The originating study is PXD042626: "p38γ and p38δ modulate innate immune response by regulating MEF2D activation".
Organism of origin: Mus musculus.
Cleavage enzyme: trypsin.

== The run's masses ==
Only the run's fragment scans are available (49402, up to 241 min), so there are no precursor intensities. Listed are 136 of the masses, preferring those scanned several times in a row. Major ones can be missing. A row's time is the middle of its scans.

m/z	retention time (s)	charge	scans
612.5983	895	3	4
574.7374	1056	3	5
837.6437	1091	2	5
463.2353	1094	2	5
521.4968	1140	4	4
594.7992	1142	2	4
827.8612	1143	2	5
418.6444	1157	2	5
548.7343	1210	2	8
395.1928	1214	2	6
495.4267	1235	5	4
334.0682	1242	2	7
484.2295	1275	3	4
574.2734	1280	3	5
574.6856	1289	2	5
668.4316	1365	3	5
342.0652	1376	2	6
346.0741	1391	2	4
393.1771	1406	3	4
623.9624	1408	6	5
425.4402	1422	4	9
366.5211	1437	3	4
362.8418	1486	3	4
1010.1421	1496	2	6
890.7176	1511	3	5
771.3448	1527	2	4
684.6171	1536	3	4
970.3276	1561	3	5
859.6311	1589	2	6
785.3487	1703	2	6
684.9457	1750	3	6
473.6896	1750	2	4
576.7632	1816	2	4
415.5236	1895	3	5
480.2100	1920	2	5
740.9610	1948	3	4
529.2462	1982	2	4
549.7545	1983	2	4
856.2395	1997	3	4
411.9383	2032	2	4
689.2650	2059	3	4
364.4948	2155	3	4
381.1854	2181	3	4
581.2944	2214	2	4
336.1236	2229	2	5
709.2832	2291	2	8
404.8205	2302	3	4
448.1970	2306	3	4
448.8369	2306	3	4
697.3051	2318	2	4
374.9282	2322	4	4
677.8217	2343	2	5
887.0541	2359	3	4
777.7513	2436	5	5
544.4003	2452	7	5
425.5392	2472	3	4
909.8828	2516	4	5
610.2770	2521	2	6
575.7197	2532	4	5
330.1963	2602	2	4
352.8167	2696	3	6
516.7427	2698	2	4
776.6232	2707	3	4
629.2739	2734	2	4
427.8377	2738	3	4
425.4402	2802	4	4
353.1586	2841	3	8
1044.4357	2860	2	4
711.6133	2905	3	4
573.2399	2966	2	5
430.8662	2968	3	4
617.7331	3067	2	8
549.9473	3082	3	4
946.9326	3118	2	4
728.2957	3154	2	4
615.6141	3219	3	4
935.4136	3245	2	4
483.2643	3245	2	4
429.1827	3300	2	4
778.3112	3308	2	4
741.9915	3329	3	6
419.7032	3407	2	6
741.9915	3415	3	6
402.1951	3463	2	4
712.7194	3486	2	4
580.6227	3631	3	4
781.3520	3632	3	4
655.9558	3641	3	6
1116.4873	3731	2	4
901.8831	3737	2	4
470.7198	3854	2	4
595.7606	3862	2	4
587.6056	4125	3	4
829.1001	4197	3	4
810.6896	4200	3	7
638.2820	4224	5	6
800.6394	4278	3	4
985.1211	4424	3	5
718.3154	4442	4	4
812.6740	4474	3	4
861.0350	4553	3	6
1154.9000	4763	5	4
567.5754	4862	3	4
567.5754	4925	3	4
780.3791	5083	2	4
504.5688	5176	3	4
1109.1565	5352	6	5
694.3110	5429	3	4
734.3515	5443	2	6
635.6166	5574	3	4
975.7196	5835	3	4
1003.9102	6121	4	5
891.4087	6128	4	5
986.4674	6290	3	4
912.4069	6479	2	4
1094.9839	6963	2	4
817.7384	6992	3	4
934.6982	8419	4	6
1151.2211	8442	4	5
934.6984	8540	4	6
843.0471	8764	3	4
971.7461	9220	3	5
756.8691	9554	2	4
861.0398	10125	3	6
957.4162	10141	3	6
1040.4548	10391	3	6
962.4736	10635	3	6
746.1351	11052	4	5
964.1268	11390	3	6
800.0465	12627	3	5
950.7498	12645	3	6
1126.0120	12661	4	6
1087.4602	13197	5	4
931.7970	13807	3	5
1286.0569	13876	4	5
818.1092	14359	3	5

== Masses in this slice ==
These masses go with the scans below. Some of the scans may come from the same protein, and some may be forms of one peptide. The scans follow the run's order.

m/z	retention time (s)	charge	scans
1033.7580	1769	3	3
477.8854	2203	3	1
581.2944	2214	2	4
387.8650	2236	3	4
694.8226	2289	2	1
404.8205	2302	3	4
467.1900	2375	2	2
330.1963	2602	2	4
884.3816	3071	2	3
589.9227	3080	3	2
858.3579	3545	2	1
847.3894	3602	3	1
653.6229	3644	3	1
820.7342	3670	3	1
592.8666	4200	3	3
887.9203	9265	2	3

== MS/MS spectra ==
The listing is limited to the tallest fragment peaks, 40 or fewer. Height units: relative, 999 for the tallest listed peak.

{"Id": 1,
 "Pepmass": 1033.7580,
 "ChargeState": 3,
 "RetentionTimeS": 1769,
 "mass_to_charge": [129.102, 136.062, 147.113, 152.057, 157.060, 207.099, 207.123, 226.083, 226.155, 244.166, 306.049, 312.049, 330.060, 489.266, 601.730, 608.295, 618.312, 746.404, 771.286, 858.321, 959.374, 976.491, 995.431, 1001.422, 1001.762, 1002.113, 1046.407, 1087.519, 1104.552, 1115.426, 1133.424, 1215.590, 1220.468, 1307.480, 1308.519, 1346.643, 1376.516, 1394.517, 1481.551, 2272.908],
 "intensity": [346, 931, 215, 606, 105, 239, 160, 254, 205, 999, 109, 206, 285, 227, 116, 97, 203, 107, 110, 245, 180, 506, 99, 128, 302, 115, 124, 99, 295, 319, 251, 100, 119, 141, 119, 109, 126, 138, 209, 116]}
Assignments: 129.102 = y1-H2O | 147.113 = y1 | 226.155 = y2-H2O | 244.166 = y2 | 489.266 = y5 | 608.295 = y11-NH3(2+) | 618.312 = y6 | 746.404 = y7 | 771.286 = b7-H3PO4 | 858.321 = b8-H3PO4 | 959.374 = b9-H3PO4 | 976.491 = y9 | 1046.407 = b10-H3PO4 | 1087.519 = y10-NH3 | 1104.552 = y10 | 1133.424 = b11-H3PO4 | 1215.590 = y11-NH3 | 1220.468 = b12-H3PO4 | 1346.643 = y12 | 1394.517 = b14-H3PO4 | 1481.551 = b15-H3PO4
Candidates: {"(ac)-SDDDS(ph)RASTSSSSSSSSNQQTEKEGSTPK": 0.50, "(ac)-S(ph)DDDSRASTSSSSSSSSNQQTEKEGSTPK": 0.40}
The site of the modification is ambiguous.
Source protein: Ubiquitin-conjugating enzyme E2 E1 (Ube2e1, P52482)

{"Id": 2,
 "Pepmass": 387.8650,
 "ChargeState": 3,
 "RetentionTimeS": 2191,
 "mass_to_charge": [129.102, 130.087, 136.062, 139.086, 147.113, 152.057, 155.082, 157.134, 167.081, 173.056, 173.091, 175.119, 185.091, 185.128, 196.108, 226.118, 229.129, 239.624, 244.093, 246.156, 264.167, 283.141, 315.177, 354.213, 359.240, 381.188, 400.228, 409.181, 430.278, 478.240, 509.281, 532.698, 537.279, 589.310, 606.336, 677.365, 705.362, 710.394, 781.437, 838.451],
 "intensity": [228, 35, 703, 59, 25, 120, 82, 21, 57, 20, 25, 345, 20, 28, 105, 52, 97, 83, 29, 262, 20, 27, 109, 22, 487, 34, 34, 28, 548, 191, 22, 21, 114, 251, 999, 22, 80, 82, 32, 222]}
Assignments: 155.082 = internal PG | 157.134 = internal AL-CO | 175.119 = y1 | 185.128 = internal AL | 226.118 = b6-NH3(2+) | 229.129 = y2-NH3 | 246.156 = y2 | 264.167 = y5(2+) | 283.141 = internal PGAG | 354.213 = b4 | 359.240 = y3 | 430.278 = y4 | 537.279 = b7-H3PO4 | 705.362 = b9-H3PO4 | 710.394 = y8-H3PO4 | 781.437 = y9-H3PO4 | 838.451 = y10-H3PO4
Candidates: {"KPGAGGS(ph)PALAR": 0.99}
Source protein: MAP7 domain-containing protein 1 (Map7d1, A2AJI0)

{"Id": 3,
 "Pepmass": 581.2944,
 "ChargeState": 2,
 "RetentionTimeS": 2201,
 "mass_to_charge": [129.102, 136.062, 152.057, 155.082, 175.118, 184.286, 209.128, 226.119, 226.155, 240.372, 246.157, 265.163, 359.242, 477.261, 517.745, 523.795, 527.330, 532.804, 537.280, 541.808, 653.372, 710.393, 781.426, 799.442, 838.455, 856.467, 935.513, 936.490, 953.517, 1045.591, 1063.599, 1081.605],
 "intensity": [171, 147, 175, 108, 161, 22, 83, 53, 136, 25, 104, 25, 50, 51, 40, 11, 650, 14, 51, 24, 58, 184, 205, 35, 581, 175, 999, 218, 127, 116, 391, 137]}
The same neutral mass as scan 2, in a different charge state and at about the same time. The peaks in common include that scan's y1, y2 and y3.
Assignments: 155.082 = internal PG | 175.118 = y1 | 209.128 = b2-NH3 | 226.119 = b6-NH3(2+) | 226.155 = b2 | 246.157 = y2 | 265.163 = b3-H2O | 359.242 = y3 | 527.330 = y5 | 537.280 = b7-H3PO4 | 653.372 = y7-H3PO4 | 710.393 = y8-H3PO4 | 781.426 = y9-H3PO4 | 838.455 = y10-H3PO4 | 935.513 = y11-H3PO4
Candidates: {"KPGAGGS(ph)PALAR": 0.99}
Source protein: MAP7 domain-containing protein 1 (Map7d1, A2AJI0)

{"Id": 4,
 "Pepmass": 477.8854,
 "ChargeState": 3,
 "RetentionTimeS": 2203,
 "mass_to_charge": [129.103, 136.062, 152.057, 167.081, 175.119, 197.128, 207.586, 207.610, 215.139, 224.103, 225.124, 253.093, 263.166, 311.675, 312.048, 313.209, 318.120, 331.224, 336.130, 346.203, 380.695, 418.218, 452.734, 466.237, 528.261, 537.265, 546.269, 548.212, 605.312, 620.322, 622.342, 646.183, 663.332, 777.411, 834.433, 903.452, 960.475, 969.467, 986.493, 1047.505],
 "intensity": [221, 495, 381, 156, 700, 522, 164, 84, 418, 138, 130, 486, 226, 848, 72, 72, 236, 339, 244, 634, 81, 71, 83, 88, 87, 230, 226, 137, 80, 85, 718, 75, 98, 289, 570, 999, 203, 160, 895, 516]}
Assignments: 175.119 = y1 | 215.139 = a2 | 225.124 = b2-H2O | 313.209 = y2-H2O | 331.224 = y2 | 380.695 = y6-NH3(2+) | 546.269 = y10-H3PO4(2+) | 663.332 = y5-NH3 | 777.411 = y6 | 834.433 = y7 | 903.452 = y8-H2O
Candidates: {"ELS(ph)TSGPPHDRR": 0.45, "ELSTS(ph)GPPHDRR": 0.35, "ELST(ph)SGPPHDRR": 0.10}
The site of the modification is ambiguous.
Source protein: Interferon-induced, double-stranded RNA-activated protein kinase (Eif2ak2, Q03963)

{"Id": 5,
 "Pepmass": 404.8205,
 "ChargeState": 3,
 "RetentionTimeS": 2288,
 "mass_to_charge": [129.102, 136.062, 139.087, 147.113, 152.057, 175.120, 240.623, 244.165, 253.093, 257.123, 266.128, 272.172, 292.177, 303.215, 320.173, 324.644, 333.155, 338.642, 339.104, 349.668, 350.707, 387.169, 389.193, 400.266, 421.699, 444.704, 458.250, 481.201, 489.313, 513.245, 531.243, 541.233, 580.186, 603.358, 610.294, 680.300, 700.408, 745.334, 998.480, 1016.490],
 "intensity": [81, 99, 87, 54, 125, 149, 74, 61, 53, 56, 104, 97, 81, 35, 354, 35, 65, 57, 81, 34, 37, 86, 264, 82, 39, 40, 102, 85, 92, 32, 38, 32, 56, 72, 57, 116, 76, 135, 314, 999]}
Assignments: 129.102 = y1-H2O | 147.113 = y1 | 244.165 = y2 | 257.123 = b3 | 266.128 = y5(2+) | 531.243 = y5
Candidates: {"AGQT(ph)EDDGDPK": 0.35}
Source protein: Proline-rich protein 12 (Prr12, E9PYL2), if the peptide is right

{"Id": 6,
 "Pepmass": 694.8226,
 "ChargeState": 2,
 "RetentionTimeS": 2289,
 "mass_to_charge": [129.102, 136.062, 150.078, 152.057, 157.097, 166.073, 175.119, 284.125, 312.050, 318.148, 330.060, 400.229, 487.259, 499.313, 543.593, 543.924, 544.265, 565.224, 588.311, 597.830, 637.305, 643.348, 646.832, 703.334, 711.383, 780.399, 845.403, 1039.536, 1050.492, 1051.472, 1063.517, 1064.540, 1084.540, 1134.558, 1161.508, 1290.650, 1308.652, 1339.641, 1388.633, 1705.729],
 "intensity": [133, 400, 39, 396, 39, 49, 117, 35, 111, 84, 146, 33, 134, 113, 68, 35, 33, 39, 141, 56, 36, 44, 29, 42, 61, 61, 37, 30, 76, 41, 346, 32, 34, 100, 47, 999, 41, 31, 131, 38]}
Assignments: 129.102 = a2 | 157.097 = b2 | 175.119 = y1 | 284.125 = internal PAD | 499.313 = y4 | 711.383 = y6 | 1063.517 = y10-H3PO4 | 1134.558 = y11-H3PO4 | 1161.508 = y10 | 1388.633 = precursor
Candidates: {"GVAPADS(ph)PDAPRR": 0.99}
Source protein: Ankyrin repeat and IBR domain-containing protein 1 (Ankib1, Q6ZPS6)

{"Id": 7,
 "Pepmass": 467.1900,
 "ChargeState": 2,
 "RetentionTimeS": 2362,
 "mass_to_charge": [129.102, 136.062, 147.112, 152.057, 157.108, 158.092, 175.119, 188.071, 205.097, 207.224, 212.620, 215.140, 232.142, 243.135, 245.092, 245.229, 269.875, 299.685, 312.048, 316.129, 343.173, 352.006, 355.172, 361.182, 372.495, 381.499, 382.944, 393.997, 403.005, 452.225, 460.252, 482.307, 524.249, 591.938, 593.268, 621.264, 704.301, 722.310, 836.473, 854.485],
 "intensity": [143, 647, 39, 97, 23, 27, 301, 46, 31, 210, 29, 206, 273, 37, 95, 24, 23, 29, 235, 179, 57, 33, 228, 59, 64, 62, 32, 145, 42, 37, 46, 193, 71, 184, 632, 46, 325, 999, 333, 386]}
Assignments: 157.108 = y1-H2O | 158.092 = y1-NH3 | 175.119 = y1 | 215.140 = a2 | 232.142 = y2 | 243.135 = b2 | 343.173 = y3-H2O | 361.182 = y3 | 524.249 = y4 | 593.268 = y5-H3PO4 | 722.310 = y6-H3PO4
Candidates: {"IES(ph)YEGR": 0.98}
Source protein: STARD3 N-terminal-like protein (Stard3nl, Q9DCI3)

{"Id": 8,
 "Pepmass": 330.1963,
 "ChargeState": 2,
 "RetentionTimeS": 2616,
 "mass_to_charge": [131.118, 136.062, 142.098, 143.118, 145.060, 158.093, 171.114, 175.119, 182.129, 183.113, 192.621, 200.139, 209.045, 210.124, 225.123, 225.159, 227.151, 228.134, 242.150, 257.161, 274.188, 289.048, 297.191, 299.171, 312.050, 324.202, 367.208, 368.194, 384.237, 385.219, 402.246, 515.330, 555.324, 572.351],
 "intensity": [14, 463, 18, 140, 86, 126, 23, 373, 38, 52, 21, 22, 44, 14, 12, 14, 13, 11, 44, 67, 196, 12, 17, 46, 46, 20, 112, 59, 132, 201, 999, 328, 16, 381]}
Assignments: 143.118 = a2 | 158.093 = y1-NH3 | 171.114 = b2 | 175.119 = y1 | 242.150 = b3 | 257.161 = y2-NH3 | 274.188 = y2 | 299.171 = b4 | 368.194 = b5-H2O
Candidates: {"GLAGSVR": 0.60}
Source protein: Caveolae-associated protein 3 (Cavin3, Q91VJ2) (or a close relative), if the peptide is right

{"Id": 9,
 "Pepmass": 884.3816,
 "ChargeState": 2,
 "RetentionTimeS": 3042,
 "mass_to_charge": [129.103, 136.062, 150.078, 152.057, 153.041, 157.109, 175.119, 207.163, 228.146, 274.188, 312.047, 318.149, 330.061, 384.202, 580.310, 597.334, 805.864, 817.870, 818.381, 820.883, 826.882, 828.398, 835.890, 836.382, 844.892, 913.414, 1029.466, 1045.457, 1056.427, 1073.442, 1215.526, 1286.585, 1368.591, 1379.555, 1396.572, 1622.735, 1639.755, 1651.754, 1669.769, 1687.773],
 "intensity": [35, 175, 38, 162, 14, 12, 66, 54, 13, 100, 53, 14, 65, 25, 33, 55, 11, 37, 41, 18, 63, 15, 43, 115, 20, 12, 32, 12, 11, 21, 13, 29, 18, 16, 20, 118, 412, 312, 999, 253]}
Assignments: 157.109 = y1-H2O | 175.119 = y1 | 228.146 = b2 | 274.188 = y2 | 384.202 = b4-H3PO4 | 580.310 = y5-NH3 | 597.334 = y5 | 828.398 = y7 | 913.414 = b10-H3PO4 | 1029.466 = y9 | 1073.442 = b11-H3PO4 | 1215.526 = y11 | 1286.585 = y12 | 1396.572 = b14-H3PO4
Candidates: {"RASS(ph)AGESNAC(cam)PPEVR": 0.55, "RAS(ph)SAGESNAC(cam)PPEVR": 0.35}
The site of the modification is ambiguous.
Source protein: Pleckstrin homology domain containing, family G (with RhoGef domain) member 1 (Plekhg1, A0A5F8MPP0)

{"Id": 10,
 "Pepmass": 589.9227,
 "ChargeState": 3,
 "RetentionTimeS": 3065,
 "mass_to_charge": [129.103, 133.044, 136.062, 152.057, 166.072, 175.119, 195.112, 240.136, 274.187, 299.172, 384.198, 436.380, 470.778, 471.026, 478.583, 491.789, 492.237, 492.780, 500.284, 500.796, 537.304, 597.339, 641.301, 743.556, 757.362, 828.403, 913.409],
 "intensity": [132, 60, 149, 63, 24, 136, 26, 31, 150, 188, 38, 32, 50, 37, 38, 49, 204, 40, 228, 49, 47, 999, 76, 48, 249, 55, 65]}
Assignments: 133.044 = C(cam) immonium | 175.119 = y1 | 195.112 = internal PP | 274.187 = y2 | 299.172 = y5(2+) | 384.198 = b4-H3PO4 | 500.284 = y4 | 597.339 = y5 | 641.301 = b7-H3PO4 | 757.362 = y6 | 828.403 = y7 | 913.409 = b10-H3PO4
Candidates: {"RASS(ph)AGESNAC(cam)PPEVR": 0.50, "RAS(ph)SAGESNAC(cam)PPEVR": 0.45, "RASSAGES(ph)NAC(cam)PPEVR": 0.05}
The site of the modification is ambiguous.
Source protein: Pleckstrin homology domain containing, family G (with RhoGef domain) member 1 (Plekhg1, A0A5F8MPP0)

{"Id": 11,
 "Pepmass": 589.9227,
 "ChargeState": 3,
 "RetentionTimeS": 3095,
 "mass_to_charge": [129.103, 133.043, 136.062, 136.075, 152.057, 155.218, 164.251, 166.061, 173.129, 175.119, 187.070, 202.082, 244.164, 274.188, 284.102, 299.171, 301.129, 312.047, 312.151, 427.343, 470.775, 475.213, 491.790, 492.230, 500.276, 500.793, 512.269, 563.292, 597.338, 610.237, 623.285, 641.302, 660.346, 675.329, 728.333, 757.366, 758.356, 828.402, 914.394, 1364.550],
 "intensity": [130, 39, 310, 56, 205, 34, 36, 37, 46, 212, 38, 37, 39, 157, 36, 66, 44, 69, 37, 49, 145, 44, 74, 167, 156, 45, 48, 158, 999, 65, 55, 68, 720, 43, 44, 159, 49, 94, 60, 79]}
Assignments: 133.043 = C(cam) immonium | 175.119 = y1 | 187.070 = internal GE | 202.082 = internal SN | 274.188 = y2 | 299.171 = y5(2+) | 597.338 = y5 | 610.237 = b6 | 641.302 = b7-H3PO4 | 728.333 = b8-H3PO4 | 757.366 = y6 | 828.402 = y7
Candidates: {"RASS(ph)AGESNAC(cam)PPEVR": 0.50, "RAS(ph)SAGESNAC(cam)PPEVR": 0.45}
The site of the modification is ambiguous.
Source protein: Pleckstrin homology domain containing, family G (with RhoGef domain) member 1 (Plekhg1, A0A5F8MPP0)

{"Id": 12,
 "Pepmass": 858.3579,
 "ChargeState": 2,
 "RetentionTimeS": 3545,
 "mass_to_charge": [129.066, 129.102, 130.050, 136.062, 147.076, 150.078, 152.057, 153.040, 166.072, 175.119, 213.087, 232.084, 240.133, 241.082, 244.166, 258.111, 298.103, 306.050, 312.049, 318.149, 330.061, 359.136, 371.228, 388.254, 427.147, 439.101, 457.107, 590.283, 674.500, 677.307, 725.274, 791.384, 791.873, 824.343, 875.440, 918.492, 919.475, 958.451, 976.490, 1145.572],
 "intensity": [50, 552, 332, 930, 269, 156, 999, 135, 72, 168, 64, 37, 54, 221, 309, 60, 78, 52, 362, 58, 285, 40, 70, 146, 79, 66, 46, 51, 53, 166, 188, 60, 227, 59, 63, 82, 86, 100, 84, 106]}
Assignments: 129.102 = y1-H2O | 241.082 = b2-H3PO4 | 244.166 = y2 | 298.103 = b3-H3PO4 | 427.147 = b4-H3PO4 | 590.283 = y6 | 677.307 = y7 | 875.440 = y9 | 976.490 = y10
Candidates: {"(ac)-S(ph)EGESQTVVSSGSDPK": 0.85}
Source protein: Nuclear receptor-binding protein (Nrbp1, Q99J45)

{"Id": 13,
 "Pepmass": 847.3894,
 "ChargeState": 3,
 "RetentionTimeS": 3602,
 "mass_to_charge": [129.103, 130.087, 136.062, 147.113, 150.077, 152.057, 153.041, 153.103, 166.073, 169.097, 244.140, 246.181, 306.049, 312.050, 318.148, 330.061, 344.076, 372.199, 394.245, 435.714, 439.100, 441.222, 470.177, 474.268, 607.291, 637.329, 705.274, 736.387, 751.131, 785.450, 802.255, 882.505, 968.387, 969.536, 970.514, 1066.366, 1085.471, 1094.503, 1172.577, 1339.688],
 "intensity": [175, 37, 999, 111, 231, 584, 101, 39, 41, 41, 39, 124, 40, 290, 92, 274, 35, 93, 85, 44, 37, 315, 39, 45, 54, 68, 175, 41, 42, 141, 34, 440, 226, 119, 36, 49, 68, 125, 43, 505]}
Assignments: 129.103 = y1-H2O | 130.087 = y1-NH3 | 147.113 = y1 | 244.140 = b2 | 246.181 = y2 | 394.245 = internal PPAK | 441.222 = b4-H3PO4 | 637.329 = internal PPAKQD | 705.274 = b6-H3PO4 | 785.450 = y7 | 882.505 = y8 | 969.536 = y9 | 1339.688 = y13
Candidates: {"RSS(ph)QPS(ph)PTTVPASDSPPAKQDVK": 0.70, "RS(ph)SQPS(ph)PTTVPASDSPPAKQDVK": 0.10, "RSS(ph)QPSPTT(ph)VPASDSPPAKQDVK": 0.05}
The site of the modification is ambiguous.
Source protein: MAP7 domain-containing protein 1 (Map7d1, A2AJI0)

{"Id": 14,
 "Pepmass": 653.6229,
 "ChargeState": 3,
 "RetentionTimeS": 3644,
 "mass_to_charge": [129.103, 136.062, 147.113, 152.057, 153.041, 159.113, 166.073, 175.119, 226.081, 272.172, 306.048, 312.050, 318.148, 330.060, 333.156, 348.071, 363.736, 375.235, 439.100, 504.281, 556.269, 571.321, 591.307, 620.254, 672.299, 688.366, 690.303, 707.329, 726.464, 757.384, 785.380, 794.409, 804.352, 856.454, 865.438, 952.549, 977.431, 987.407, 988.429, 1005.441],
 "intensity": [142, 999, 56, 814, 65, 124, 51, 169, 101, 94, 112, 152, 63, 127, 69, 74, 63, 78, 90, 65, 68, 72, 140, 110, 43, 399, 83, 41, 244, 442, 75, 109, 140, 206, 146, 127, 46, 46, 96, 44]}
Assignments: 175.119 = y1 | 375.235 = y3 | 504.281 = y4 | 591.307 = y5 | 672.299 = b6-H2O | 688.366 = y6 | 690.303 = b6 | 757.384 = y7-H3PO4 | 804.352 = b7 | 856.454 = y8-H3PO4 | 977.431 = a9 | 987.407 = b9-H2O | 1005.441 = b9
Candidates: {"ERESSTNNSVS(ph)PSESLR": 0.99}
Source protein: Transducin-like enhancer protein 3 (Tle3, Q08122)

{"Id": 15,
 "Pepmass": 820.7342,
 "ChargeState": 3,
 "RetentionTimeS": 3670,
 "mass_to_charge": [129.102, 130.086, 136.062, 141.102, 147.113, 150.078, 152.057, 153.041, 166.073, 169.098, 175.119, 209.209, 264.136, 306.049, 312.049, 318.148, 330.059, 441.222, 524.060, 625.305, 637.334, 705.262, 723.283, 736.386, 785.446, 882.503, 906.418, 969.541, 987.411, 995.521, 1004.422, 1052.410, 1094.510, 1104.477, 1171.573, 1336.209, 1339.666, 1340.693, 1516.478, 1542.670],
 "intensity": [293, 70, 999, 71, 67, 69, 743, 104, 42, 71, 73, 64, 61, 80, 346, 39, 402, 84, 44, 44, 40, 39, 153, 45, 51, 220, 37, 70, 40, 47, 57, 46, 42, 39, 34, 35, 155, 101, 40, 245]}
Assignments: 129.102 = y1-H2O | 130.086 = y1-NH3 | 147.113 = y1 | 441.222 = b4-H3PO4 | 625.305 = b6-H3PO4 | 705.262 = b6-H2O | 723.283 = b6 | 785.446 = y7 | 882.503 = y8 | 969.541 = y9 | 1004.422 = b9-H2O | 1104.477 = b10-NH3 | 1171.573 = y11 | 1339.666 = y13
Candidates: {"RSS(ph)QPSPTTVPASDSPPAKQDVK": 0.40, "RS(ph)SQPSPTTVPASDSPPAKQDVK": 0.35, "RSSQPS(ph)PTTVPASDSPPAKQDVK": 0.15}
The site of the modification is ambiguous.
Source protein: MAP7 domain-containing protein 1 (Map7d1, A2AJI0)

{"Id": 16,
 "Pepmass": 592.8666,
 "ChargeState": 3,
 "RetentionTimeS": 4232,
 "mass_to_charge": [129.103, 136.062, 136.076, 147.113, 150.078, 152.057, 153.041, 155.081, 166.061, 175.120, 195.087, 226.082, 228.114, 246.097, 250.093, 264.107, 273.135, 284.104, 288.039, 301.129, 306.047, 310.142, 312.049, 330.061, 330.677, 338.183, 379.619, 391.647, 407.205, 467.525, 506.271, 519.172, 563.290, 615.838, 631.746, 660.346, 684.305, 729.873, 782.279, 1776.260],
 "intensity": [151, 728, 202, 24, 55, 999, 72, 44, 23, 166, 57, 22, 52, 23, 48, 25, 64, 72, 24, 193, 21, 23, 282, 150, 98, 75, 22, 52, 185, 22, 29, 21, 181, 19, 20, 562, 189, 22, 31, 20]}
Assignments: -
Candidates: not identified

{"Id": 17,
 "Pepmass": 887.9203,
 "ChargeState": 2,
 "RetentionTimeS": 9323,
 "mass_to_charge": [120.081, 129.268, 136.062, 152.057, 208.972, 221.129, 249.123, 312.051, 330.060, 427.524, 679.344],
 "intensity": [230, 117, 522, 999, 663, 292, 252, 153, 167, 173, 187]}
Assignments: 120.081 = F immonium | 221.129 = a2 | 249.123 = b2 | 679.344 = y5
Candidates: {"TFVQENVYDEFVER": 0.60}
Source protein: Aldehyde dehydrogenase, mitochondrial (Aldh2, P47738), if the peptide is right

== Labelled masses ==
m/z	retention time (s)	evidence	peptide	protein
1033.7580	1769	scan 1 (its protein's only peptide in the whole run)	(ac)-SDDDS(ph)RASTSSSSSSSSNQQTEKEGSTPK (site uncertain)	Ube2e1 (rests on one peptide)
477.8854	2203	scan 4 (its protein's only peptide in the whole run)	ELS(ph)TSGPPHDRR (site uncertain)	Eif2ak2 (rests on one peptide)
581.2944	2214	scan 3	KPGAGGS(ph)PALAR	Map7d1
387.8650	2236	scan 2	KPGAGGS(ph)PALAR	Map7d1
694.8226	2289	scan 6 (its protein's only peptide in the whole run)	GVAPADS(ph)PDAPRR	Ankib1 (rests on one peptide)
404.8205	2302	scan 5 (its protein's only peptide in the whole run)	AGQT(ph)EDDGDPK (only a guess)	Prr12, if the peptide is right (rests on one peptide)
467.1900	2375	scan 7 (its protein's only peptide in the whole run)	IES(ph)YEGR	Stard3nl (rests on one peptide)
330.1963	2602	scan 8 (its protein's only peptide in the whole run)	GLAGSVR (uncertain)	Cavin3 (or a close relative), if the peptide is right (rests on one peptide)
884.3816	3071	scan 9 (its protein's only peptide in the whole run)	RASS(ph)AGESNAC(cam)PPEVR (site uncertain)	Plekhg1 (rests on one peptide)
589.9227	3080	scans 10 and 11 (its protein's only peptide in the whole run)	RASS(ph)AGESNAC(cam)PPEVR (site uncertain)	Plekhg1 (rests on one peptide)
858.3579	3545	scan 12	(ac)-S(ph)EGESQTVVSSGSDPK	Nrbp1
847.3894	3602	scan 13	RSS(ph)QPS(ph)PTTVPASDSPPAKQDVK (site uncertain)	Map7d1
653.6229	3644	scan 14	ERESSTNNSVS(ph)PSESLR	Tle3
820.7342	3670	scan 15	RSS(ph)QPSPTTVPASDSPPAKQDVK (site uncertain)	Map7d1
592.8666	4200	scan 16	unlabelled	-
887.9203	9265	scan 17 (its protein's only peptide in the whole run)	TFVQENVYDEFVER (uncertain)	Aldh2, if the peptide is right (rests on one peptide)

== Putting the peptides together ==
- Scans 2, 3, 13 and 15: 2 peptides of MAP7 domain-containing protein 1 (Map7d1, A2AJI0). These scans cover residues 113-135 and 395-406 of its 846 residues.